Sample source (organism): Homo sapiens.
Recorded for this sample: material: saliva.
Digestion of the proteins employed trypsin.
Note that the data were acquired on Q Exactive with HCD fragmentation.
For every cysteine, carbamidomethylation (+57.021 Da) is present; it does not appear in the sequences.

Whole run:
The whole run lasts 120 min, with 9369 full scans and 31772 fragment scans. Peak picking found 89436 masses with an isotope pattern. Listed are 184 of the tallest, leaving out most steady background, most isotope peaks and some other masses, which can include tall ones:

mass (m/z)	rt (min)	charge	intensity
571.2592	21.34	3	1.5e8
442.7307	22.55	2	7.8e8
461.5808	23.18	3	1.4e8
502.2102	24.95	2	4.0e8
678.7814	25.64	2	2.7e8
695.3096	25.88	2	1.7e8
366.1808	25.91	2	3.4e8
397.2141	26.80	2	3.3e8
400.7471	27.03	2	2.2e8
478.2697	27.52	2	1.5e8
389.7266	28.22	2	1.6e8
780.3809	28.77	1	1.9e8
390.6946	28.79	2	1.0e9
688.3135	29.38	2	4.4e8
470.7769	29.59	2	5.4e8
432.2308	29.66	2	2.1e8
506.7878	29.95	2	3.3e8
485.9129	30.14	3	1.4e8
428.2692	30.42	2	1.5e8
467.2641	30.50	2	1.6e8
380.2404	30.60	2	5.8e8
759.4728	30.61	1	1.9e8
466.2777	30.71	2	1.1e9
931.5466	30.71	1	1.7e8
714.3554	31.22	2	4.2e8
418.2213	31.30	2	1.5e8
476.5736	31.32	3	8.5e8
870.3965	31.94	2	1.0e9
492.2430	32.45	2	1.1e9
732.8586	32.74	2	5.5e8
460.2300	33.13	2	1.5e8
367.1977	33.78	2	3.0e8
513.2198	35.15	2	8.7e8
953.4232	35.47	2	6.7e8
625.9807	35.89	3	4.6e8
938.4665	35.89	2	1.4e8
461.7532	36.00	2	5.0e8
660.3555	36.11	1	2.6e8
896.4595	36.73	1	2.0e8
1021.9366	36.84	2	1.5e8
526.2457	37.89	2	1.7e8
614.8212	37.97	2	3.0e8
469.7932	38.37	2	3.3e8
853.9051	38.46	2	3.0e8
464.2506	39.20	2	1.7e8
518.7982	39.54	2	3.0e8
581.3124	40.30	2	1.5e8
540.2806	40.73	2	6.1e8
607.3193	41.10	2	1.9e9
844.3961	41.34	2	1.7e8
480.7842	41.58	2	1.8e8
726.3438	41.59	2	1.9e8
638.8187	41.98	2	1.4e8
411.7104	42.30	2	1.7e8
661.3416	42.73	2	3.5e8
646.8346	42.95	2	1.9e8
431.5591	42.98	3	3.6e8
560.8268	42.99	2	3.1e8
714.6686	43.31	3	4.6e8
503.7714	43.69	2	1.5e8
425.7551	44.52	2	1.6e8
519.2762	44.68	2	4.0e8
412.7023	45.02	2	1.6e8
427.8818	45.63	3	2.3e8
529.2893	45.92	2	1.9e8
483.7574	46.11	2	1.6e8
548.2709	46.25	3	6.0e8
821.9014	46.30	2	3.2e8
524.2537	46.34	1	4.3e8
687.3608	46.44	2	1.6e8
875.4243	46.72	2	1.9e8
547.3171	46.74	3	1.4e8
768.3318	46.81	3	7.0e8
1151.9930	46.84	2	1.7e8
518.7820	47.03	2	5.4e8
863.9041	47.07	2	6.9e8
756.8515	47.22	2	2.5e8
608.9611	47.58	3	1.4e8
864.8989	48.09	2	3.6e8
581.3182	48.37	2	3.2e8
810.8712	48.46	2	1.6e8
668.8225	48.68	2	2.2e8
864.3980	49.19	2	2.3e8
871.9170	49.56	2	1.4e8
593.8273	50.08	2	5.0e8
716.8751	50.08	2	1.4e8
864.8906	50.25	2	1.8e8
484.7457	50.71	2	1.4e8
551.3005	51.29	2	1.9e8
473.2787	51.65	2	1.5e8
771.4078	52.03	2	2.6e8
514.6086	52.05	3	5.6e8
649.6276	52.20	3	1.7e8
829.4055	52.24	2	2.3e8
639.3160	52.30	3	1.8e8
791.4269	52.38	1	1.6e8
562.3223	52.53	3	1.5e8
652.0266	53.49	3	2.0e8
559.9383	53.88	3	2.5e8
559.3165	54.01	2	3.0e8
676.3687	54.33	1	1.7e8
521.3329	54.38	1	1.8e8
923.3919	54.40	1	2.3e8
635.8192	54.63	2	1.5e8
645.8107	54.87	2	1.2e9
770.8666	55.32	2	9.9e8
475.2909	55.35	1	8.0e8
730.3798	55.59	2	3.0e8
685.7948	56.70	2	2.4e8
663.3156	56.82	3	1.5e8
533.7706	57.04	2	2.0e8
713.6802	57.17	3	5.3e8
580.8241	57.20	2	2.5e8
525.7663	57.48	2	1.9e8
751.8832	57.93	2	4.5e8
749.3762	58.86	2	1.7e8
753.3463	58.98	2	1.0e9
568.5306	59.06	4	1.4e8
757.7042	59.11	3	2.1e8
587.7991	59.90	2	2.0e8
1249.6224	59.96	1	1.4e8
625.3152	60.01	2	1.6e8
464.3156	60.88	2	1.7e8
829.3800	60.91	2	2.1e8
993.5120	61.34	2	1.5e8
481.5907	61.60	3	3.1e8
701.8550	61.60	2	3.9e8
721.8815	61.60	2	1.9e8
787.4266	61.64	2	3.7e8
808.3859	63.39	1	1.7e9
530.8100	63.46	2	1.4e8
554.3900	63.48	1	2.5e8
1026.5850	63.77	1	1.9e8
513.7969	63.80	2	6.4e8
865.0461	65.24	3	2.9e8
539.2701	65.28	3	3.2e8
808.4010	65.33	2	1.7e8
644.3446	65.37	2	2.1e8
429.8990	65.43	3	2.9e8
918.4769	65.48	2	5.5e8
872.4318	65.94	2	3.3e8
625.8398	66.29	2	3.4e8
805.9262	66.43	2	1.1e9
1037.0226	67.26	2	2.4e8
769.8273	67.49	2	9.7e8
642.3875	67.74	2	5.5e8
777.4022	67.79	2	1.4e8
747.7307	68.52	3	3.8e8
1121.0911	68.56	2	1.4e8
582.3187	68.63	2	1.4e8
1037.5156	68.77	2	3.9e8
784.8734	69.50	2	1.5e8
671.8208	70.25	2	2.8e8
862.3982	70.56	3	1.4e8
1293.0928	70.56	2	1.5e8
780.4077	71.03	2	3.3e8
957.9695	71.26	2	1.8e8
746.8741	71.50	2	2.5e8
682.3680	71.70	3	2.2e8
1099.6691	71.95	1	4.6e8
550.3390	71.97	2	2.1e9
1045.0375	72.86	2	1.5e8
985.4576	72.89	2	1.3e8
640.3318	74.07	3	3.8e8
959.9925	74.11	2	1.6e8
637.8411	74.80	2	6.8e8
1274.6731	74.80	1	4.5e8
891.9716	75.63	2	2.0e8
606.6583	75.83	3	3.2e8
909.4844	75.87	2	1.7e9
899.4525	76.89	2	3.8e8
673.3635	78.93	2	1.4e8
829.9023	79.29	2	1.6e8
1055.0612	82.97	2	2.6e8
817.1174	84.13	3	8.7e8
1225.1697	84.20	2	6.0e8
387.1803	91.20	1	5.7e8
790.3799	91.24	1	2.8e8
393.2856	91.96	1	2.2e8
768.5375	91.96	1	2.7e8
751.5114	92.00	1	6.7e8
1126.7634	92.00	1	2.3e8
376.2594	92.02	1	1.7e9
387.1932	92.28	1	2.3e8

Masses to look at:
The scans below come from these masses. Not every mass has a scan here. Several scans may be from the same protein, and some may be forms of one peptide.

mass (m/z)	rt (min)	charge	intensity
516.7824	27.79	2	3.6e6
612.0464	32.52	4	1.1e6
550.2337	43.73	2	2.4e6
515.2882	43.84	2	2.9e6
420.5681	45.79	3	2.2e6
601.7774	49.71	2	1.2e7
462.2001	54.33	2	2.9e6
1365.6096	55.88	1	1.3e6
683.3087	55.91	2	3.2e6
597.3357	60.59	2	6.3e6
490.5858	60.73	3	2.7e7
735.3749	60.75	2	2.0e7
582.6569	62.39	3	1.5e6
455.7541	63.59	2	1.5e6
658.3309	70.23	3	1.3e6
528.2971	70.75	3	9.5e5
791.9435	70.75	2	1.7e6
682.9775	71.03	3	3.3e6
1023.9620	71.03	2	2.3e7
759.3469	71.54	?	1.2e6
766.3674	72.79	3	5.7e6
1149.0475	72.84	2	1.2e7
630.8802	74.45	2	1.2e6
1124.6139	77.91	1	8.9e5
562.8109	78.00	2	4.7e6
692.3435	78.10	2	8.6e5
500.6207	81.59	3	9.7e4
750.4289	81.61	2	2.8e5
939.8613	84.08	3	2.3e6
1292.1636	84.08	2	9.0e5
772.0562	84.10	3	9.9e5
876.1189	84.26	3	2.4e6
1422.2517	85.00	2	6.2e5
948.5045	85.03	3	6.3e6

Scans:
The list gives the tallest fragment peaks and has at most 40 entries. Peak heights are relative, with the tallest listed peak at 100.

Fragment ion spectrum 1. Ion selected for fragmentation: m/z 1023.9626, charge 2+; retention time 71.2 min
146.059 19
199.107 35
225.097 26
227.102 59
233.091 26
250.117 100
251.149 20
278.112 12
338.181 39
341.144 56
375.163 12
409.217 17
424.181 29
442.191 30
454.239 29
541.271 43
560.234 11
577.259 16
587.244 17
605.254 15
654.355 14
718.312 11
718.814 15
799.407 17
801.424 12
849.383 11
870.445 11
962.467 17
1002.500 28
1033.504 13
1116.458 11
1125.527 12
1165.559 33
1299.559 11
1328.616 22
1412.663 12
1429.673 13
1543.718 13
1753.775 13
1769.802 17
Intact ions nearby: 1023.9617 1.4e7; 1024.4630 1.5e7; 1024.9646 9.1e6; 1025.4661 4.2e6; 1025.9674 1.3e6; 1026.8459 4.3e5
Candidate sequences:
#1 NYPENTYYSNFISHLAN	almost certain, 99%
From: Carbonic anhydrase 6 (CA6, P23280)
Explained peaks:
250.12: a_2
278.11: b_2
338.18: internal ISH
341.14: internal PEN
375.16: b_3
409.22: internal SHLA
442.19: internal PENT
454.24: y_4
541.27: y_5
605.25: internal PENTY
654.36: y_6
801.42: y_7
1002.50: y_9
1165.56: y_10
1328.62: y_11
1429.67: y_12
1543.72: y_13
1769.80: y_15

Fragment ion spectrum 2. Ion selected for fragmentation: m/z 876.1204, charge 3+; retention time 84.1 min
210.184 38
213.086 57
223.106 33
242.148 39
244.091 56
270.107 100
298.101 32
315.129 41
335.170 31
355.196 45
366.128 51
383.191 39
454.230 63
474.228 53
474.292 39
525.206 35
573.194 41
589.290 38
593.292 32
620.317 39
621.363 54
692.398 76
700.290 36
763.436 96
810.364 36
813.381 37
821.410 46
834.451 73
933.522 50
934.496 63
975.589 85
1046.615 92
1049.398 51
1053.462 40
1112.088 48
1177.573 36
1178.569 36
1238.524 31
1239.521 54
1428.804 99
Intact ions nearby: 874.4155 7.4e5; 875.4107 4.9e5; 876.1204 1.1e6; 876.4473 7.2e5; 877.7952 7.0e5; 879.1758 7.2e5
Candidate sequences:
#1 YK(carb)SYDIAQDAPDGLAVLAAFVEVK	about even, 40%
#2 none of these	about even, 60%
From: Carbonic anhydrase 6 (CA6, P23280), if the peptide is right
Explained peaks:
242.15: internal GLA
270.11: internal PDG
315.13: internal AQD
335.17: b_2
366.13: internal SYD
383.19: internal PDGL
454.23: internal PDGLA
474.29: y_4
621.36: y_5
692.40: y_6
700.29: b_5
763.44: y_7
813.38: b_6
975.59: y_9
1046.62: y_10
1428.80: y_14

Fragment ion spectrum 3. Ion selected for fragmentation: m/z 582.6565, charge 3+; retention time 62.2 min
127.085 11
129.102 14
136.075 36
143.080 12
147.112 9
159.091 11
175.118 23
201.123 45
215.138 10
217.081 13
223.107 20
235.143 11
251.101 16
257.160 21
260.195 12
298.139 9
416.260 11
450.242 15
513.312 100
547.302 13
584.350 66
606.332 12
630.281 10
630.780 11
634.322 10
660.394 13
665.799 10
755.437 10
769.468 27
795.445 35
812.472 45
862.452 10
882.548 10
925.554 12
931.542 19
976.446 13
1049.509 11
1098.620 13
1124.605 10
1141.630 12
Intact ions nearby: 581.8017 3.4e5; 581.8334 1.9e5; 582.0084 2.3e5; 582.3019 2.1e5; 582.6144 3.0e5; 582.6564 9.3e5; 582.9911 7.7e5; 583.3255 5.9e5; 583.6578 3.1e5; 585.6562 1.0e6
Candidate sequences:
#1 AALSYVSEIGK(carb)APLQR	highly likely, 90%
From: BPI fold-containing family B member 2 (BPIFB2, Q8N4F0)
Explained peaks:
136.08: immonium Y
143.08: b_2
175.12: y_1
201.12: internal LS
217.08: internal SE
223.11: internal SY-CO
251.10: internal SY
257.16: y_4²⁺
416.26: y_3
513.31: y_4
584.35: y_5
795.45: y_7-NH3
812.47: y_7
925.55: y_8
1124.61: y_10-NH3
1141.63: y_10

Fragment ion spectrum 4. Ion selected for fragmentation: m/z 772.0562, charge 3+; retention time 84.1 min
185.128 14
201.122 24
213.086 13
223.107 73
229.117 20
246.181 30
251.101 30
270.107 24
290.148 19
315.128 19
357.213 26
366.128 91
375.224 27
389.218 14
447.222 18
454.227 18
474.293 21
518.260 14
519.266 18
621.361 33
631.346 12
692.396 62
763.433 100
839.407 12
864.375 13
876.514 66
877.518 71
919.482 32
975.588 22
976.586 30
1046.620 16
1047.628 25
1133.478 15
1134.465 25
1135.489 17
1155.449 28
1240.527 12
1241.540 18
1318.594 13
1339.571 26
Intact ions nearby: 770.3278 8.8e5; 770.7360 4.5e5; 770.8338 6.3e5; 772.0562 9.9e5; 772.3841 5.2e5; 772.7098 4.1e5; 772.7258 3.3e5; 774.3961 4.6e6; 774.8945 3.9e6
Candidate sequences:
#1 SYDIAQDAPDGLAVLAAFVEVK with a sodium ion in place of a proton (+21.982 Da) (unlocalised)	highly likely, 90%
From: Carbonic anhydrase 6 (CA6, P23280)
Explained peaks:
185.13: internal IA
201.12: internal DI-CO
213.09: internal PD
223.11: a_2
229.12: internal DI
246.18: y_2
251.10: b_2
270.11: internal PDG
290.15: internal AAF
357.21: y_3-H2O
366.13: b_3
375.22: y_3
389.22: internal AAFV
447.22: internal AFVE
454.23: internal PDGLA
474.29: y_4
621.36: y_5
692.40: y_6
763.43: y_7
876.51: y_8
877.52: y_8+i
975.59: y_9
1046.62: y_10
1155.45: b_11
1339.57: b_13

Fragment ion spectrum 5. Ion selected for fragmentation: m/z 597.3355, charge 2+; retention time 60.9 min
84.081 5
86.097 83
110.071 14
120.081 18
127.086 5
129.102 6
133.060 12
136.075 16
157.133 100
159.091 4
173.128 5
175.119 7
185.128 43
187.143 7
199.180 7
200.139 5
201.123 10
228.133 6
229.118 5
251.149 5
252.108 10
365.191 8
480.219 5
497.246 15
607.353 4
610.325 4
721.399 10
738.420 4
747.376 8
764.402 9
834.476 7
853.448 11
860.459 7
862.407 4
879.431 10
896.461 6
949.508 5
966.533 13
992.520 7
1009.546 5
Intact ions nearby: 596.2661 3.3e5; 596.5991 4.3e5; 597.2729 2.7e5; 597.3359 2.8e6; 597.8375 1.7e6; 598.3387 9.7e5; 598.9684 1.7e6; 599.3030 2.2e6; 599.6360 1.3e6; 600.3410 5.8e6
Candidate sequences:
#1 SVVALHNLINN	about even, 45%
#2 none of these	about even, 55%
From: 26S proteasome non-ATPase regulatory subunit 7 (PSMD7, P51665), if the peptide is right
Explained peaks:
86.10: immonium L/I
110.07: immonium H
133.06: y_1
365.19: internal LHN
607.35: b_6
721.40: b_7
834.48: b_8

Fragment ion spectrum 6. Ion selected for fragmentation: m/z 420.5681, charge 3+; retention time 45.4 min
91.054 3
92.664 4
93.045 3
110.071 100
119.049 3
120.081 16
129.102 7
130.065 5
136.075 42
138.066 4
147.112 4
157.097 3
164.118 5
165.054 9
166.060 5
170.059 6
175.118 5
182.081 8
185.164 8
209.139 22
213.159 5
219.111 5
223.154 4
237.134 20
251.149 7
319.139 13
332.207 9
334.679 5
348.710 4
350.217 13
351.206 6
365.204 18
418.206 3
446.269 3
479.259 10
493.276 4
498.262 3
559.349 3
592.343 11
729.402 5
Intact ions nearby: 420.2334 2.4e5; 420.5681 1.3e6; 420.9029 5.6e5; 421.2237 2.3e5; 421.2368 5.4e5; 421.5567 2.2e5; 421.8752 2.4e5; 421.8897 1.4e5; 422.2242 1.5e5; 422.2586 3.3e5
Candidate sequences:
#1 HVIEIHIVHY	almost certain, 99%
From: Carbonic anhydrase 6 (CA6, P23280)
Explained peaks:
110.07: immonium H
136.08: immonium Y
182.08: y_1
185.16: internal VI-CO
209.14: a_2
213.16: internal VI
223.15: internal IH-CO
237.13: b_2
251.15: internal IH
319.14: y_2
332.21: b_3-H2O
334.68: y_5²⁺
350.22: b_3
365.20: b_6²⁺
418.21: y_3
479.26: b_4
493.28: internal IEIH
592.34: b_5
729.40: b_6

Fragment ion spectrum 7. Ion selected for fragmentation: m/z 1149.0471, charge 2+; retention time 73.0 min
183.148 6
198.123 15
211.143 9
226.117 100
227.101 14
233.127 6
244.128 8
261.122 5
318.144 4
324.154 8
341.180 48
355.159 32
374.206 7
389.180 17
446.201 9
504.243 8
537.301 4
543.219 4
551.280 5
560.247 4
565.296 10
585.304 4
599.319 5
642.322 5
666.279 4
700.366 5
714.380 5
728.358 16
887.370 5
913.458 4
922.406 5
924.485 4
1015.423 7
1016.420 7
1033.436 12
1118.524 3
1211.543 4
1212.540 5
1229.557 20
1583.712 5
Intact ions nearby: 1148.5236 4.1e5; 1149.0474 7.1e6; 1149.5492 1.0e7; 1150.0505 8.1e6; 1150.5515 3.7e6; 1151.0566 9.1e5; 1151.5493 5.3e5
Candidate sequences:
#1 FGYGYGPYQPVPEQPLYPQP	highly likely, 90%
From: Statherin (STATH, P02808)
Explained peaks:
226.12: y_2-H2O
227.10: y_2-NH3
244.13: y_2
318.14: internal YGP
324.15: y_3-NH3
341.18: y_3
355.16: internal PEQ
374.21: internal PLY
389.18: internal PYQ
446.20: internal GPYQ
504.24: y_4
551.28: internal PVPEQ
565.30: internal PEQPL
585.30: internal PYQPV
599.32: internal PLYPQ
714.38: y_6
728.36: internal PEQPLY
887.37: b_8-H2O
1015.42: b_9-H2O
1016.42: b_9-H2O+i
1033.44: b_9
1211.54: b_11-H2O
1212.54: b_11-NH3
1229.56: b_11
1583.71: b_14

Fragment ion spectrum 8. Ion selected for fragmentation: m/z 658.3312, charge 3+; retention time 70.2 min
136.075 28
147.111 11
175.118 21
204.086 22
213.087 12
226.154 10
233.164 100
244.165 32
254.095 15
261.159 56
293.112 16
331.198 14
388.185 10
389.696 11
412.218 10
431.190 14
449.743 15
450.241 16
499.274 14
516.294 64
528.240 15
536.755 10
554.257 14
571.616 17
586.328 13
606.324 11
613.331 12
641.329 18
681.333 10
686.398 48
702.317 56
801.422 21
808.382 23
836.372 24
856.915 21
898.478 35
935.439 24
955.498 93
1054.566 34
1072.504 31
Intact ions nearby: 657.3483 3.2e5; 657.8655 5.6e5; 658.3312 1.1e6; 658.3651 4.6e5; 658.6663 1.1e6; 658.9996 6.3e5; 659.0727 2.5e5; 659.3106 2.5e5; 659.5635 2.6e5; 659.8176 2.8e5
Candidate sequences:
#1 FLPPDAFIHVDDFQSPK	almost certain, 99%
From: 3-galactosyl-N-acetylglucosaminide 4-alpha-L-fucosyltransferase FUT3 (FUT3, P21217) (or a close relative)
Explained peaks:
147.11: y_1
226.15: y_2-H2O
233.16: a_2
244.17: y_2
261.16: b_2
331.20: y_3
431.19: internal PDAF
528.24: y_9-NH3²⁺
536.76: y_9²⁺
571.62: y_15³⁺
606.32: y_5
613.33: a_6
641.33: b_6
681.33: internal PDAFIH
808.38: y_14²⁺
836.37: y_7
856.92: y_15²⁺
935.44: y_8
1072.50: y_9

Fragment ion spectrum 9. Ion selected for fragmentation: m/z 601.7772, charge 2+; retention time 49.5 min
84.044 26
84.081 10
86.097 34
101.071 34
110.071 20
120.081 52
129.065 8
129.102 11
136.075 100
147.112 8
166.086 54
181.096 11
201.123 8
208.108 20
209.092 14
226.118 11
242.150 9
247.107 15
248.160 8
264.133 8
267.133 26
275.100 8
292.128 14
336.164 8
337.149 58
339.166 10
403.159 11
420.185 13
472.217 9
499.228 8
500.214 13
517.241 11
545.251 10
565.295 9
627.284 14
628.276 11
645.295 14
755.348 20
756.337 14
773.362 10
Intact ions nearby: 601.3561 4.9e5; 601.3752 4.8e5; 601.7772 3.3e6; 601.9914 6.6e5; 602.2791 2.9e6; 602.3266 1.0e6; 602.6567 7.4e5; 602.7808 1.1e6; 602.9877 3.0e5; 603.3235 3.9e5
Candidate sequences:
#1 QPQYQQYTF	almost certain, 99%
From: Statherin (STATH, P02808)
Explained peaks:
84.04: immonium Q-NH3
101.07: a_1
120.08: immonium F
136.08: immonium Y
166.09: y_1
208.11: b_2-H2O
209.09: b_2-NH3
226.12: b_2
264.13: internal QY-CO
267.13: y_2
292.13: internal QY
336.16: b_3-H2O
337.15: b_3-NH3
420.19: internal QYQ
499.23: b_4-H2O
500.21: b_4-NH3
517.24: b_4
627.28: b_5-H2O
628.28: b_5-NH3
645.30: b_5
755.35: b_6-H2O
773.36: b_6

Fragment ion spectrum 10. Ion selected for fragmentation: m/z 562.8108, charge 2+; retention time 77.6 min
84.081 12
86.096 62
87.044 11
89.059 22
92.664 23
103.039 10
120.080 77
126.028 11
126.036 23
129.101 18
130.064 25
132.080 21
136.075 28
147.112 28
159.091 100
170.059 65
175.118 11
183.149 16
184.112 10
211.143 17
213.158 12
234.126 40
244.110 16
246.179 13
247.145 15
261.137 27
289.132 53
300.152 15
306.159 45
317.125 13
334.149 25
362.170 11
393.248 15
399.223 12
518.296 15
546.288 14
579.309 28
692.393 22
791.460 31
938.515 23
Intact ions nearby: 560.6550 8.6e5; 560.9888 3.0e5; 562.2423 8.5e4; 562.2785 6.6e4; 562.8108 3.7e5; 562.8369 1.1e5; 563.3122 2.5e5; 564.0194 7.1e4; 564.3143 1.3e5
Candidate sequences:
#1 WFVLADFVK	almost certain, 99%
From: Carbonic anhydrase 6 (CA6, P23280)
Explained peaks:
84.08: immonium K-NH3
86.10: immonium L/I
120.08: immonium F
129.10: y_1-H2O
147.11: y_1
159.09: immonium W
213.16: internal VL
246.18: y_2
247.15: internal FV
300.15: internal LAD
306.16: a_2
334.15: b_2
362.17: internal DFV
393.25: y_3
399.22: internal VLAD
579.31: y_5
692.39: y_6
791.46: y_7

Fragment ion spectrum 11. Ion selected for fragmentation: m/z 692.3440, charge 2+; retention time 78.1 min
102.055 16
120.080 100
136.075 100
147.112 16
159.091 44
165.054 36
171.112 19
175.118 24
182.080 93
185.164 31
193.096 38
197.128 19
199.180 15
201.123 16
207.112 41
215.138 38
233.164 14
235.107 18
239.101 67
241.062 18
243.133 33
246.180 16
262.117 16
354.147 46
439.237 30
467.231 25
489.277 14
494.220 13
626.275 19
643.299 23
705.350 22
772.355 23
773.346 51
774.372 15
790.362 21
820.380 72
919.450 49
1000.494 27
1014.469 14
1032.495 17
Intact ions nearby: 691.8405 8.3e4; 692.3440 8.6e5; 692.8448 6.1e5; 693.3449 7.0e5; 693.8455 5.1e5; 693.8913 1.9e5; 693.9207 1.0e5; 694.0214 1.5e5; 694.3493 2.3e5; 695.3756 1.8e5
Candidate sequences:
#1 QGETLNFLEIGY	highly likely, 90%
From: Extracellular matrix protein 1 (ECM1, Q16610)
Explained peaks:
102.06: immonium E
120.08: immonium F
136.08: immonium Y
182.08: y_1
239.10: y_2
626.28: b_6-NH3
643.30: b_6
772.36: b_7-H2O
773.35: b_7-NH3
790.36: b_7
1014.47: b_9-H2O
1032.50: b_9

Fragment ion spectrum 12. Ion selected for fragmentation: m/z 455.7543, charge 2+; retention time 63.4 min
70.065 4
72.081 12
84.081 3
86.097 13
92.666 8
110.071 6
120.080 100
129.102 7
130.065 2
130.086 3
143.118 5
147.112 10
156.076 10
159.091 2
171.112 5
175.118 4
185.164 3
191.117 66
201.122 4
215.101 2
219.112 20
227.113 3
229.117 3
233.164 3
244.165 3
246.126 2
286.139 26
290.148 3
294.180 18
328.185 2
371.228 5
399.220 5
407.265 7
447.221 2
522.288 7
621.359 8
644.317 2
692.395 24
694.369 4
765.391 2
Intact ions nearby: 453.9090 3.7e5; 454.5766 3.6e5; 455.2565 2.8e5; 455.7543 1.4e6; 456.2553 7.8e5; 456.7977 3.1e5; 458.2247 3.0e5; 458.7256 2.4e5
Candidate sequences:
#1 AFAVDLFK	almost certain, 99%
From: Serpin B5 (SERPINB5, P36952)
Explained peaks:
72.08: immonium V
84.08: immonium K-NH3
86.10: immonium L/I
120.08: immonium F
129.10: y_1-H2O
130.09: y_1-NH3
143.12: internal AV-CO
147.11: y_1
171.11: internal AV
191.12: a_2
201.12: internal DL-CO
215.10: internal VD
219.11: b_2
229.12: internal DL
286.14: internal AVD
290.15: b_3
294.18: y_2
328.19: internal VDL
399.22: internal AVDL
407.27: y_3
522.29: y_4
621.36: y_5
692.40: y_6

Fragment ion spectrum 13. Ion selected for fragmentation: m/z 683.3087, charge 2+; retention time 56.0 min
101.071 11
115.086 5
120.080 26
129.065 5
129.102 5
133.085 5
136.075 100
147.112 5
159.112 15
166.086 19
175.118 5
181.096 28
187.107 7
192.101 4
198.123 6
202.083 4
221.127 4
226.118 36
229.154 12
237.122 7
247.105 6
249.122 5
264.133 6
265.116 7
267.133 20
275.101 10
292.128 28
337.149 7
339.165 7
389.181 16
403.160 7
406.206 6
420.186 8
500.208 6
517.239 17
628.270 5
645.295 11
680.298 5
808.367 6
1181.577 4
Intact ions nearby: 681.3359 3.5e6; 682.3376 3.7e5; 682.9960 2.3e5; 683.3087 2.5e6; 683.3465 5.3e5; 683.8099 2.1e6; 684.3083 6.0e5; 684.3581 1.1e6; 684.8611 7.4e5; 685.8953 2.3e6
Compared with scan 9, the neutral mass is about 163.06 Da heavier. Recurring here: that scan's y_1 and y_2. Shifted by that mass: that scan's b_2 to 389.18 (b_3 here), b_4 to 680.30 (b_5 here), b_5 to 808.37 (b_6 here).
Candidate sequences:
#1 YQPQYQQYTF	almost certain, 99%
From: Statherin (STATH, P02808)
Explained peaks:
101.07: immonium Q
120.08: immonium F
136.08: immonium Y
166.09: y_1
198.12: internal QP-CO
226.12: internal QP
237.12: internal YT-CO
247.11: internal YT-H2O
249.12: y_2-H2O
264.13: a_2
265.12: internal YT
267.13: y_2
275.10: b_2-NH3
292.13: b_2
389.18: b_3
420.19: internal QYQ
500.21: b_4-NH3
517.24: b_4
645.30: internal PQYQQ
680.30: b_5
808.37: b_6

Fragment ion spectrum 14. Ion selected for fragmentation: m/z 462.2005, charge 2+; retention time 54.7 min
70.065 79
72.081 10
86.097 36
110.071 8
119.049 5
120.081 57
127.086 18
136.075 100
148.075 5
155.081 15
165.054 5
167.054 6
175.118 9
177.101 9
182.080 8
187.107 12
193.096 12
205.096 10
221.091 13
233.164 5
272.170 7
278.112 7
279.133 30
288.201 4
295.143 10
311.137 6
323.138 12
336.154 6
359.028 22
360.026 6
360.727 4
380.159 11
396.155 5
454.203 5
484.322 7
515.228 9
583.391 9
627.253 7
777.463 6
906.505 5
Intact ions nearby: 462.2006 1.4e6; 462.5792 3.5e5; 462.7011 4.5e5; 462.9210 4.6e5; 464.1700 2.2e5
Candidate sequences:
#1 FGYGYGPY	about even, 50%
#2 none of these	about even, 50%
From: Statherin (STATH, P02808), if the peptide is right
Explained peaks:
70.07: immonium P
120.08: immonium F
127.09: internal GP-CO
136.08: immonium Y
155.08: internal GP
177.10: a_2
182.08: y_1
193.10: internal GY-CO
205.10: b_2
221.09: internal GY
278.11: internal GYG
279.13: y_2
336.15: y_3
627.25: b_6-H2O

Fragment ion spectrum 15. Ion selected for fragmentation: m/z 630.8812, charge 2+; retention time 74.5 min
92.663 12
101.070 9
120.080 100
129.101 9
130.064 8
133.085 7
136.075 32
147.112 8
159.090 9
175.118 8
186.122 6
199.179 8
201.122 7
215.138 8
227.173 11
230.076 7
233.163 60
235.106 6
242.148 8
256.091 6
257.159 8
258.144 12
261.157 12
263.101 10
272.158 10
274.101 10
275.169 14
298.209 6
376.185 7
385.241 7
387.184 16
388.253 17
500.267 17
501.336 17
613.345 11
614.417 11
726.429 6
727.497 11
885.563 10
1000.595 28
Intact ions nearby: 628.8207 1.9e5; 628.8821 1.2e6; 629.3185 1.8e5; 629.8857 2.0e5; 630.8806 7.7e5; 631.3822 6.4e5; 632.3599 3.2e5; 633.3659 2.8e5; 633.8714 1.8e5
Candidate sequences:
#1 LFDSALLLLQK	almost certain, 99%
From: BPI fold-containing family B member 2 (BPIFB2, Q8N4F0)
Explained peaks:
101.07: immonium Q
120.08: immonium F
129.10: y_1-H2O
147.11: y_1
199.18: internal LL-CO
227.17: internal LL
233.16: a_2
235.11: internal FD-CO
242.15: internal LQ
256.09: internal DSA-H2O
257.16: y_2-H2O
258.14: y_2-NH3
261.16: b_2
263.10: internal FD
272.16: internal SAL
274.10: internal DSA
275.17: y_2
298.21: internal ALL
376.19: b_3
385.24: internal SALL
387.18: internal DSAL
388.25: y_3
501.34: y_4
614.42: y_5
727.50: y_6
885.56: y_8
1000.60: y_9

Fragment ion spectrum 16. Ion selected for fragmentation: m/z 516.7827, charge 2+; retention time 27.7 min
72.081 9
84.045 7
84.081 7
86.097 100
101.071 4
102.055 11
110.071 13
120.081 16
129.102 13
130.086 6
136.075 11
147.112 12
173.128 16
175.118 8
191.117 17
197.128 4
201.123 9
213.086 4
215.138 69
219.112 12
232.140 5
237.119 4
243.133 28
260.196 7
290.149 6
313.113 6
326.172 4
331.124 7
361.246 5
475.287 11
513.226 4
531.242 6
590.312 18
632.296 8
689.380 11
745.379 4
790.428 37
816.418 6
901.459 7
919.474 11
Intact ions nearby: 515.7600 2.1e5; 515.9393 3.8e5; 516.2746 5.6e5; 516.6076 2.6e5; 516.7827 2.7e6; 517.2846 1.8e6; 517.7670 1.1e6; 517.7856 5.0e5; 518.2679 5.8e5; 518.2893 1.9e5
Candidate sequences:
#1 LETVDNTLK	almost certain, 99%
From: BPI fold-containing family A member 2 (BPIFA2, Q96DR5)
Explained peaks:
72.08: immonium V
84.05: immonium E-H2O
84.08: immonium K-NH3
86.10: immonium L/I
102.06: immonium E
129.10: y_1-H2O
130.09: y_1-NH3
147.11: y_1
173.13: internal TV-CO
201.12: internal TV
215.14: a_2
243.13: b_2
260.20: y_2
313.11: internal DNT-H2O
326.17: b_3-H2O
331.12: internal DNT
361.25: y_3
475.29: y_4
590.31: y_5
689.38: y_6
790.43: y_7
901.46: y_8-H2O
919.47: y_8

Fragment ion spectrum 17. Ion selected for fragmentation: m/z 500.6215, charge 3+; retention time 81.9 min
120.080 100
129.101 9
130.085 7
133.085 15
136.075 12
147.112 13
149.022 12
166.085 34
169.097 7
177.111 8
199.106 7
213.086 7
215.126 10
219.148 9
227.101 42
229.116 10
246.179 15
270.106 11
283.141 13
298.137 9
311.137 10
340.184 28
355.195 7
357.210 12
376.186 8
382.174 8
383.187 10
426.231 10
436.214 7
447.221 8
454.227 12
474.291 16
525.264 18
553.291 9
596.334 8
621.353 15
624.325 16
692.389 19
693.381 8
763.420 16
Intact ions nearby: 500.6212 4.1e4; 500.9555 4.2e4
Compared with scan 4, the neutral mass is about 814.30 Da lighter. Recurring here: that scan's y_2, y_4, y_5, y_6 and y_7. Shifted by that mass: scan 4's b_13 to 525.26 (b_6 here).
Candidate sequences:
#1 APDGLAVLAAFVEVK	almost certain, 99%
From: Carbonic anhydrase 6 (CA6, P23280)
Explained peaks:
120.08: immonium F
129.10: y_1-H2O
130.09: y_1-NH3
147.11: y_1
169.10: b_2
213.09: internal PD
229.12: internal VE
246.18: y_2
270.11: internal PDG
357.21: y_3-H2O
376.19: internal FVE
383.19: internal PDGL
426.23: a_5
436.21: b_5-H2O
447.22: internal AFVE
454.23: b_5
474.29: y_4
525.26: b_6
553.29: internal PDGLAV
596.33: a_7
621.35: y_5
624.33: b_7
692.39: y_6
763.42: y_7

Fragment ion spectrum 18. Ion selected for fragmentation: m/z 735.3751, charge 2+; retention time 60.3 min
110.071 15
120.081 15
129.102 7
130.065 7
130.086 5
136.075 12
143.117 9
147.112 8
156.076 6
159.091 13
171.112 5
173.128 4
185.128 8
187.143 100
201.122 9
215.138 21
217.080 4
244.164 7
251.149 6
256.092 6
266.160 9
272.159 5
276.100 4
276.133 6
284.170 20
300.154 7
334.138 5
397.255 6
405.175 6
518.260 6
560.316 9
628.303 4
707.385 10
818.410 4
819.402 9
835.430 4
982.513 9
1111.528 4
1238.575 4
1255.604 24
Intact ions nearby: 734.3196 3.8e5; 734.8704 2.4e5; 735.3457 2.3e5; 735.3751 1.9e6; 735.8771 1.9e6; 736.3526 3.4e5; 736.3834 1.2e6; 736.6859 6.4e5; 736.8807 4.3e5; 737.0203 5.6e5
Candidate sequences:
#1 TLGSEFQFYLHK	almost certain, 99%
From: Carbonic anhydrase 6 (CA6, P23280)
Explained peaks:
110.07: immonium H
120.08: immonium F
129.10: y_1-H2O
130.09: y_1-NH3
136.08: immonium Y
143.12: internal LG-CO
147.11: y_1
171.11: internal LG
187.14: a_2
215.14: b_2
217.08: internal SE
244.16: a_3
251.15: internal LH
266.16: y_2-H2O
272.16: b_3
276.13: internal FQ
284.17: y_2
397.26: y_3
405.18: internal EFQ
560.32: y_4
628.30: y_10²⁺
707.39: y_5
818.41: y_6-NH3
982.51: y_7
1238.58: y_10-NH3
1255.60: y_10

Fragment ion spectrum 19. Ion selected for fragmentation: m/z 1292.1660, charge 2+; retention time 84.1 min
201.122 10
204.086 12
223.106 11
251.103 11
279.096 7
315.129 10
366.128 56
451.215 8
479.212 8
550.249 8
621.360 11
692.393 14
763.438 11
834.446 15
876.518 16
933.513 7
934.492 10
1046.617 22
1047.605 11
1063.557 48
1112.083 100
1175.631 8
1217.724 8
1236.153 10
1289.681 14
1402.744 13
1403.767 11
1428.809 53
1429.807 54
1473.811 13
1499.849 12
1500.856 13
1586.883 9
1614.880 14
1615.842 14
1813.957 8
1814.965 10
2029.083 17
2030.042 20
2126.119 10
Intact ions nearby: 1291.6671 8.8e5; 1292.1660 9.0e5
Against scan 17, this peptide measures about 1083.47 Da heavier. Recurring here: that scan's y_5, y_6 and y_7.
Candidate sequences:
#1 YKSYDIAQDAPDGLAVLAAFVEVK	highly likely, 90%
From: Carbonic anhydrase 6 (CA6, P23280)
Explained peaks:
315.13: internal AQD
366.13: internal SYD
479.21: internal SYDI
621.36: y_5
692.39: y_6
763.44: y_7
876.52: y_8
1046.62: y_10
1428.81: y_14
1429.81: y_14+i
1499.85: y_15
1500.86: y_15+i
1614.88: y_16
1813.96: y_18
1814.97: y_18+i

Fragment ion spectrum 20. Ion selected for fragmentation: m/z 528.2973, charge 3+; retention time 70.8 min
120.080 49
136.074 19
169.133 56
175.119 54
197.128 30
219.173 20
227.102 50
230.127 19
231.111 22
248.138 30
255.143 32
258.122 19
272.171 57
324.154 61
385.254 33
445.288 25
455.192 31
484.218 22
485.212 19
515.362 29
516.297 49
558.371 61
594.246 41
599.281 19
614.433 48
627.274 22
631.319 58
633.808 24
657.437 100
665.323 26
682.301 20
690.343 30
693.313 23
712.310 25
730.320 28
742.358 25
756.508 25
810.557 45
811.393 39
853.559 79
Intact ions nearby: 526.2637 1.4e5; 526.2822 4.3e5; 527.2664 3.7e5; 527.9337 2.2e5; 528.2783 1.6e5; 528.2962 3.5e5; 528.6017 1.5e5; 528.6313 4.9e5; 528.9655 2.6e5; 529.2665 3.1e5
Candidate sequences:
#1 QFPEPMPVVLK(carb)VR	highly likely, 90%
From: BPI fold-containing family B member 2 (BPIFB2, Q8N4F0)
Explained peaks:
120.08: immonium F
175.12: y_1
248.14: a_2
258.12: b_2-H2O
324.15: internal PEP
445.29: y_3
455.19: internal PEPM
484.22: b_4-H2O
558.37: y_4
599.28: b_5
657.44: y_5
712.31: b_6-H2O
730.32: b_6
756.51: y_6
853.56: y_7

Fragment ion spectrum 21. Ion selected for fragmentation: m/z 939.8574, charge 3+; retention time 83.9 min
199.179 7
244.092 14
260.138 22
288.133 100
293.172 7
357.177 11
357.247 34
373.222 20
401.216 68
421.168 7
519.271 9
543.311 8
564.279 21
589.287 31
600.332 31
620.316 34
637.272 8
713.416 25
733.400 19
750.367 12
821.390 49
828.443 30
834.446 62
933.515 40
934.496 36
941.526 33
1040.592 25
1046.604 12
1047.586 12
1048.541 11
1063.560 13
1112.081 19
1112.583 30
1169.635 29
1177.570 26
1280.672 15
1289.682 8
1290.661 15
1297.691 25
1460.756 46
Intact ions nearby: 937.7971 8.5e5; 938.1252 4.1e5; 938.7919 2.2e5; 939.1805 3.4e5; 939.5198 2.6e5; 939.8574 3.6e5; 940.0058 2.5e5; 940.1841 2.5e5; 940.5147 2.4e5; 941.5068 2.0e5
Candidate sequences:
#1 NEITELKRTLQALEIELQSQLAM(ox)K selected as M+2	about even, 40%
#2 none of these	about even, 60%
From: Keratin, type I cytoskeletal 24 (KRT24, Q2M2I5) (or a close relative), a common contaminant, if the peptide is right
Explained peaks:
244.09: b_2
357.18: b_3
543.31: b_9²⁺
828.44: b_7
933.52: prec-NH3³⁺
934.50: y_8
941.53: b_16²⁺
1063.56: y_9
1169.64: b_20²⁺

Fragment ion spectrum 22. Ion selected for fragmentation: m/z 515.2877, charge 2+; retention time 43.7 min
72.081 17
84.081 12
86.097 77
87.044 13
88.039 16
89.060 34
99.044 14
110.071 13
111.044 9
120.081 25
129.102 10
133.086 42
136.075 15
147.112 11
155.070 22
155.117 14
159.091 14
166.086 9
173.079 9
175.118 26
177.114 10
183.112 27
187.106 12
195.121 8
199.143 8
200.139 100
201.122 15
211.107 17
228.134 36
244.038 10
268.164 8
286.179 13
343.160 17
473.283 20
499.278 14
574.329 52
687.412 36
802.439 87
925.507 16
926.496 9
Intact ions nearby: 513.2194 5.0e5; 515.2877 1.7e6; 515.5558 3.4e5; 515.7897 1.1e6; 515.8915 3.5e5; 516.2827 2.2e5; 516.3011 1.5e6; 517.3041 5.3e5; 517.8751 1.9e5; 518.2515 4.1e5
Candidate sequences:
#1 NLDITGQLR	almost certain, 99%
From: BPI fold-containing family B member 2 (BPIFB2, Q8N4F0)
Explained peaks:
86.10: immonium L/I
88.04: immonium D
175.12: y_1
200.14: a_2
211.11: b_2-NH3
228.13: b_2
343.16: b_3
473.28: y_4
574.33: y_5
687.41: y_6
802.44: y_7

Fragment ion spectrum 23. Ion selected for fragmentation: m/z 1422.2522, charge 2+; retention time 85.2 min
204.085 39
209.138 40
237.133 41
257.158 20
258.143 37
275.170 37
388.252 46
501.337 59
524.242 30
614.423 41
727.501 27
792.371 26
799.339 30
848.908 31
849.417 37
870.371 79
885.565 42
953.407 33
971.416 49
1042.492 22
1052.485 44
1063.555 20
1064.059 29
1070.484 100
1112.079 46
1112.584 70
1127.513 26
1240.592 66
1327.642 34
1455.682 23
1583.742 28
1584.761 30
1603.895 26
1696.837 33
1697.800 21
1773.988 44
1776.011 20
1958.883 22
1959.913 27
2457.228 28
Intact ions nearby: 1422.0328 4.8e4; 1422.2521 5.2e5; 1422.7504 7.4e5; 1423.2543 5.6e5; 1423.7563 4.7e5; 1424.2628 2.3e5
Relative to scan 15, this peptide measures about 1582.74 Da heavier. Shared peaks include scan 15's y_2, y_3, y_4, y_5, y_6 and y_8.
Candidate sequences:
#1 HVGTEGSMATVGLSQQLFDSALLLLQK	almost certain, 99%
From: BPI fold-containing family B member 2 (BPIFB2, Q8N4F0)
Explained peaks:
209.14: a_2
237.13: b_2
257.16: y_2-H2O
258.14: y_2-NH3
275.17: y_2
388.25: y_3
501.34: y_4
524.24: b_5
614.42: y_5
727.50: y_6
792.37: b_16²⁺
799.34: b_8
848.91: b_17²⁺
849.42: b_17²⁺+i
870.37: b_9
885.57: y_8
953.41: b_10-H2O
971.42: b_10
1042.49: a_11
1052.49: b_11-H2O
1070.48: b_11
1127.51: b_12
1240.59: b_13
1455.68: b_15
1583.74: b_16
1603.90: y_14
1696.84: b_17
1773.99: y_16

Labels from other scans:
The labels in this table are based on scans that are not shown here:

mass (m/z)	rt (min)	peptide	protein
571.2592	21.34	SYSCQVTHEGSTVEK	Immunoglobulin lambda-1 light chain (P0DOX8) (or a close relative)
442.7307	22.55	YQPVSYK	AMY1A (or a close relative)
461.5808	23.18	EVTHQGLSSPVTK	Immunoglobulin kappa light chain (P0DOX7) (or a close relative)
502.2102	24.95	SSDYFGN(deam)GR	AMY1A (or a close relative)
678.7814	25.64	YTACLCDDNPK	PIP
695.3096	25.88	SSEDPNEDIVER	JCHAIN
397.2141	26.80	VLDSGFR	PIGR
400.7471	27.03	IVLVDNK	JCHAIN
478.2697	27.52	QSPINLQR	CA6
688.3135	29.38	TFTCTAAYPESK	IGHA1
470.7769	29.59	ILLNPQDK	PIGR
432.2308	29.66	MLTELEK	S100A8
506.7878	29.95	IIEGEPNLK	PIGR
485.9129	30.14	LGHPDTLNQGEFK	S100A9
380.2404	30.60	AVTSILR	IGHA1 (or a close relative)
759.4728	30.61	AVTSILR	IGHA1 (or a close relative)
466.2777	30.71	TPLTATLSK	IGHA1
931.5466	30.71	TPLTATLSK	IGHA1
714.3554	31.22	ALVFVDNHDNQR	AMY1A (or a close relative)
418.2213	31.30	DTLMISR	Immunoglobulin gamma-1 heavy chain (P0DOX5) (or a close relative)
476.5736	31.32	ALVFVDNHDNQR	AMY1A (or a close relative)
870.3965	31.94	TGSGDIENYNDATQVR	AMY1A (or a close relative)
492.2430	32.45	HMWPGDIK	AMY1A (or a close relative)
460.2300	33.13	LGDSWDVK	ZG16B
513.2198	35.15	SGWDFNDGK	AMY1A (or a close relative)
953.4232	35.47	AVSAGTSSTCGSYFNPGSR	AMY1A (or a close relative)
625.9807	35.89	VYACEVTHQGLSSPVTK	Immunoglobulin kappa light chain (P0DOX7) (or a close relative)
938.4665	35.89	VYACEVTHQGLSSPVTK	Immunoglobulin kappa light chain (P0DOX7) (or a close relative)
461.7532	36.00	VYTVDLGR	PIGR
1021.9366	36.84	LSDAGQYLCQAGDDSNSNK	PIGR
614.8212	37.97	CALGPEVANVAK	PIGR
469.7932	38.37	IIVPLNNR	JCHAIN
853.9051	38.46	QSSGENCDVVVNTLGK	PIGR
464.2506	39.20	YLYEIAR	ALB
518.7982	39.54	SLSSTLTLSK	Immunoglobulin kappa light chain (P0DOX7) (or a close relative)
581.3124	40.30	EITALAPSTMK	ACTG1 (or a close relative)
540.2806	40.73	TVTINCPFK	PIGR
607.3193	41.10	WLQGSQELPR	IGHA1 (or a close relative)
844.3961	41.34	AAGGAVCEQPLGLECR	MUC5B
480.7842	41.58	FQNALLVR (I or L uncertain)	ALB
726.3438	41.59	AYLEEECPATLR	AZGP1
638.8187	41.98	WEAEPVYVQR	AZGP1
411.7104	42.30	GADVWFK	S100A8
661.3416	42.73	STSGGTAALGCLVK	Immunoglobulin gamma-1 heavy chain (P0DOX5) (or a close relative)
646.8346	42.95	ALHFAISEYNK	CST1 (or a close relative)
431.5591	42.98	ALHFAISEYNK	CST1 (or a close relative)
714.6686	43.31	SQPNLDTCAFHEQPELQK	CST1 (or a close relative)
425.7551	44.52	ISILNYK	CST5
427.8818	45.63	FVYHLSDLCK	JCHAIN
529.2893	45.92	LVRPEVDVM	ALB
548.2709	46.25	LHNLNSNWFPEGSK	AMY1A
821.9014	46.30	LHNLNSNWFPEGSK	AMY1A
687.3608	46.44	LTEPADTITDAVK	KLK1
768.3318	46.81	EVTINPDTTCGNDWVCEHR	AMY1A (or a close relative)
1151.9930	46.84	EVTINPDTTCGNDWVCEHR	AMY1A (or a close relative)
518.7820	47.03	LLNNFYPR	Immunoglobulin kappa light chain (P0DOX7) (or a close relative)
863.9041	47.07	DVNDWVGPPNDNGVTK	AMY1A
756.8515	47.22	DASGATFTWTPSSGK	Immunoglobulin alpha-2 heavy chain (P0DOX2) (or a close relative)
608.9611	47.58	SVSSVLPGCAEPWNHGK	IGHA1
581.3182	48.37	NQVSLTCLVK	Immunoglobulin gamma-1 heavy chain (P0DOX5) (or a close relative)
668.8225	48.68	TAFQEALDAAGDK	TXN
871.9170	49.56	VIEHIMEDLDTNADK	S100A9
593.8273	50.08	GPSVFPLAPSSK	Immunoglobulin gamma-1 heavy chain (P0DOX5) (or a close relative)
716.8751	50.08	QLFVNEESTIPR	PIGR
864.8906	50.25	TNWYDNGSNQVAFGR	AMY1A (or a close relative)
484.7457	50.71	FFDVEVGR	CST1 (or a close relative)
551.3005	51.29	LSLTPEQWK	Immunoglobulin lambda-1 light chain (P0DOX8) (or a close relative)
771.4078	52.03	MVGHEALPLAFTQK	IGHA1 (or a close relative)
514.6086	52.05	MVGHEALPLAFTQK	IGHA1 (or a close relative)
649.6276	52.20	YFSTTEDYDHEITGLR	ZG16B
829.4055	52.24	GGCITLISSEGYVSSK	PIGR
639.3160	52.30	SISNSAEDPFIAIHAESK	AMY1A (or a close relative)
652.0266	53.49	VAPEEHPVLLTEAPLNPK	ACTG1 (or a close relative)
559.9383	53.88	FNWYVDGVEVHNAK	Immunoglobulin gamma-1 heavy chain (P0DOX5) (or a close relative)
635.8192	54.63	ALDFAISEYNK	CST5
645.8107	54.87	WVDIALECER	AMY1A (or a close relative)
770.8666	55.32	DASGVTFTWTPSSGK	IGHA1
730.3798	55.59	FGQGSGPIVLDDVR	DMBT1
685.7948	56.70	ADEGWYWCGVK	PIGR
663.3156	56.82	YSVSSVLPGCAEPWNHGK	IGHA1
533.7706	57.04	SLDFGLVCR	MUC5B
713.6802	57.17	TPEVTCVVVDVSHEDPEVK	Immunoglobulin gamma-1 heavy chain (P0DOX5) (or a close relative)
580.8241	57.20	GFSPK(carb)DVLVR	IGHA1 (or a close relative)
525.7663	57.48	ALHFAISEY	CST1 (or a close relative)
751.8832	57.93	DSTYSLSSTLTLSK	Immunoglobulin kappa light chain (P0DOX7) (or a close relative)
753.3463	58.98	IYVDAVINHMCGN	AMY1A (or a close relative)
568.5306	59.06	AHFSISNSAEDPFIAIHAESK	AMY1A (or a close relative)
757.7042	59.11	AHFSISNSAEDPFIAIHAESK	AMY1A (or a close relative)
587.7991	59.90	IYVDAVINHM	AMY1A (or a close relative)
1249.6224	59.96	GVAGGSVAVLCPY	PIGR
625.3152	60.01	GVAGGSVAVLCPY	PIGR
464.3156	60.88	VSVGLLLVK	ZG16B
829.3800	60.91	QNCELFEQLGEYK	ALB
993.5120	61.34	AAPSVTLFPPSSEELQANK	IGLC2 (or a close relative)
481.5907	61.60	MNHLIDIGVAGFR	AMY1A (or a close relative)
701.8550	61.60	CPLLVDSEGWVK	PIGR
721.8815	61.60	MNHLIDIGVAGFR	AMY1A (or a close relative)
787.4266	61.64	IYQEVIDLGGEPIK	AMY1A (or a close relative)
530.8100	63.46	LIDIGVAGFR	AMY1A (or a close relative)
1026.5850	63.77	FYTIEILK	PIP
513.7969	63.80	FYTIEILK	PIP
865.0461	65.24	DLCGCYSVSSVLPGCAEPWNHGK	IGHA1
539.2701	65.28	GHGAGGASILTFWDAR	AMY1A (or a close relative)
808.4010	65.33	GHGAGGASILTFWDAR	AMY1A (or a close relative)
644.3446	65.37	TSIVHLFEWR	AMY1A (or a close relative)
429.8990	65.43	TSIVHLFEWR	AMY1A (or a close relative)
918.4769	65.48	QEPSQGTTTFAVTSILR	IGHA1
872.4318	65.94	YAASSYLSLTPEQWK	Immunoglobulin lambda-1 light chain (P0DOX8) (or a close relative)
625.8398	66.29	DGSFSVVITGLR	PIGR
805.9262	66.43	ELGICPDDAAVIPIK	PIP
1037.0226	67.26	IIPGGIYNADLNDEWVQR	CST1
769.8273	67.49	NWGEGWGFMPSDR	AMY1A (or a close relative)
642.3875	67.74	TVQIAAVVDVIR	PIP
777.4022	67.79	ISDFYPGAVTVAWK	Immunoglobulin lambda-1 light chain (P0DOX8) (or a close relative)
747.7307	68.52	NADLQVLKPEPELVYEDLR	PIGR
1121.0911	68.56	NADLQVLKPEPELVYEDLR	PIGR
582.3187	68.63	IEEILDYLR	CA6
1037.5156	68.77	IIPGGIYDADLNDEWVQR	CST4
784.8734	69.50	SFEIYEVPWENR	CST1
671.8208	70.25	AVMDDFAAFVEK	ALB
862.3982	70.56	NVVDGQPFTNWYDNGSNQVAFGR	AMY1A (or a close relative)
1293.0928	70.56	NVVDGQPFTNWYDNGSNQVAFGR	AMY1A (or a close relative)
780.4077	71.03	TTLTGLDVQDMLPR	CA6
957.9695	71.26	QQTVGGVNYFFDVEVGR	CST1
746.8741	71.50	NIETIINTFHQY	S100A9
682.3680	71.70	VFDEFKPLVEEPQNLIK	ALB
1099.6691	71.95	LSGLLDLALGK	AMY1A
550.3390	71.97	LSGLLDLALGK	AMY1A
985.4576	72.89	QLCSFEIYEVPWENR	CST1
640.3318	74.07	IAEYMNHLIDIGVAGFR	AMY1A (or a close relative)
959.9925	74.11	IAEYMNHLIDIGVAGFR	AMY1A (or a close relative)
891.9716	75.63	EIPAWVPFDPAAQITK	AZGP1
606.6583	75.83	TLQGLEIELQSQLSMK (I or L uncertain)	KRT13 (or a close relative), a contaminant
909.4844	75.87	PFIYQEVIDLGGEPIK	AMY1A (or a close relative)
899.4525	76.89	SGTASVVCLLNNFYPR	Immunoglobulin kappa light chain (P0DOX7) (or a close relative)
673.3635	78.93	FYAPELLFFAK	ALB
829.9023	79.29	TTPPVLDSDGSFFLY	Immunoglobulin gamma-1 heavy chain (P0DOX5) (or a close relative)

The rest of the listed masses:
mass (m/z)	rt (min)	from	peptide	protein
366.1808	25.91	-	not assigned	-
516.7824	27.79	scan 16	LETVDNTLK	BPIFA2
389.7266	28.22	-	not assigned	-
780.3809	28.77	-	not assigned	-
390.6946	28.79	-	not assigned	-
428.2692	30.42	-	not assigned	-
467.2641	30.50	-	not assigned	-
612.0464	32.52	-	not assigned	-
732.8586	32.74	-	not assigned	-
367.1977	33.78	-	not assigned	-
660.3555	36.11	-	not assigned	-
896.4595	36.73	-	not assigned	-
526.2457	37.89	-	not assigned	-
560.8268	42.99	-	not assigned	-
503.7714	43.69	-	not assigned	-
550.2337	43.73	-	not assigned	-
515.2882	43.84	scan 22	NLDITGQLR	BPIFB2
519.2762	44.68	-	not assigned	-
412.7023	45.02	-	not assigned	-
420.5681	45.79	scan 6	HVIEIHIVHY	CA6
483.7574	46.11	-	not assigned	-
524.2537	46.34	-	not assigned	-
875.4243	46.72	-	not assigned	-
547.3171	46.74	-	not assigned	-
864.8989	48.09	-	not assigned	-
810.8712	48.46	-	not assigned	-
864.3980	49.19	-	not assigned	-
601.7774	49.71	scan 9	QPQYQQYTF	STATH
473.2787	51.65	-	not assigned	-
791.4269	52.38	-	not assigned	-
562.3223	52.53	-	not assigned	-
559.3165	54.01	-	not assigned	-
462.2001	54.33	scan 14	FGYGYGPY (uncertain)	STATH, if the peptide is right
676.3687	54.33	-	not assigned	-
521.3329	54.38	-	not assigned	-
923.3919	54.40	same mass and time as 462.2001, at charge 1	FGYGYGPY (uncertain)	STATH, if the peptide is right
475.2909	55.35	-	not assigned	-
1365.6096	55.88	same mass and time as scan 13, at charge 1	YQPQYQQYTF	STATH
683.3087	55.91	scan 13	YQPQYQQYTF	STATH
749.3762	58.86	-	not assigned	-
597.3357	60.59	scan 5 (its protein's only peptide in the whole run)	SVVALHNLINN (only a guess)	PSMD7, if the peptide is right (rests on one peptide)
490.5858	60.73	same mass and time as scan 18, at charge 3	TLGSEFQFYLHK	CA6
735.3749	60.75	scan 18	TLGSEFQFYLHK	CA6
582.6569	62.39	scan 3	AALSYVSEIGK(carb)APLQR	BPIFB2
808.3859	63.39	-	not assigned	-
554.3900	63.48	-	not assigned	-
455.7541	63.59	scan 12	AFAVDLFK	SERPINB5
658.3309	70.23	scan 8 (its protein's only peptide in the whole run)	FLPPDAFIHVDDFQSPK	FUT3 (or a close relative) (rests on one peptide)
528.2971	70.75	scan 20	QFPEPMPVVLK(carb)VR	BPIFB2
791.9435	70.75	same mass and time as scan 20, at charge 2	QFPEPMPVVLK(carb)VR	BPIFB2
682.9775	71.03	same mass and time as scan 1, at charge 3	NYPENTYYSNFISHLAN	CA6
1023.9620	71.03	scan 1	NYPENTYYSNFISHLAN	CA6
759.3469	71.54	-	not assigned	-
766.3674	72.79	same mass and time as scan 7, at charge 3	FGYGYGPYQPVPEQPLYPQP	STATH
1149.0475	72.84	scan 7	FGYGYGPYQPVPEQPLYPQP	STATH
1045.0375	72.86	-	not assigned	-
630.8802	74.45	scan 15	LFDSALLLLQK	BPIFB2
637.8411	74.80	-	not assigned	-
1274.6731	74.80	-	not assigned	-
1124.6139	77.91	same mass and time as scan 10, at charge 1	WFVLADFVK	CA6
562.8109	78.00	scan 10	WFVLADFVK	CA6
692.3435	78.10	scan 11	QGETLNFLEIGY	ECM1
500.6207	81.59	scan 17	APDGLAVLAAFVEVK	CA6
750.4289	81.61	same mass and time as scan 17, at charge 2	APDGLAVLAAFVEVK	CA6
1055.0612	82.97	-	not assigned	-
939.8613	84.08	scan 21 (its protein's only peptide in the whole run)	NEITELKRTLQALEIELQSQLAM(ox)K selected as M+2 (only a guess)	KRT24 (or a close relative), a contaminant, if the peptide is right (rests on one peptide)
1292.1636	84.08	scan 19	YKSYDIAQDAPDGLAVLAAFVEVK	CA6
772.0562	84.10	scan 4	SYDIAQDAPDGLAVLAAFVEVK plus a sodium ion in place of a proton (+21.982 Da), site not determined	CA6
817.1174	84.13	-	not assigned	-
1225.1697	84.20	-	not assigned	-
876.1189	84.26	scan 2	YK(carb)SYDIAQDAPDGLAVLAAFVEVK (only a guess)	CA6, if the peptide is right
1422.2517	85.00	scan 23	HVGTEGSMATVGLSQQLFDSALLLLQK	BPIFB2
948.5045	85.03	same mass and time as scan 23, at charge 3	HVGTEGSMATVGLSQQLFDSALLLLQK	BPIFB2
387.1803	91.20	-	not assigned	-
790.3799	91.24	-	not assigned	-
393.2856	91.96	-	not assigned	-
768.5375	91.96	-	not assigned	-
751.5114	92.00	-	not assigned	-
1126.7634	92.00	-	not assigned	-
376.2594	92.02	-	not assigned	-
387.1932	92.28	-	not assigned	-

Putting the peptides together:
- Scans 1, 4, 6, 10, 17, 18 and 19: 7 peptides of Carbonic anhydrase 6 (CA6, P23280). These scans cover residues 133-142, 146-186, 230-238 and 284-295 of its 308 residues. Scan 2 may belong here too.
- Scans 3, 15, 20, 22 and 23: 5 peptides of BPI fold-containing family B member 2 (BPIFB2, Q8N4F0). These scans cover residues 32-47, 247-273, 278-286 and 307-319 of its 458 residues.
- Scans 7, 9 and 13: 3 peptides of Statherin (STATH, P02808). These scans cover residues 33-62 of its 62 residues. Scan 14 may belong here too.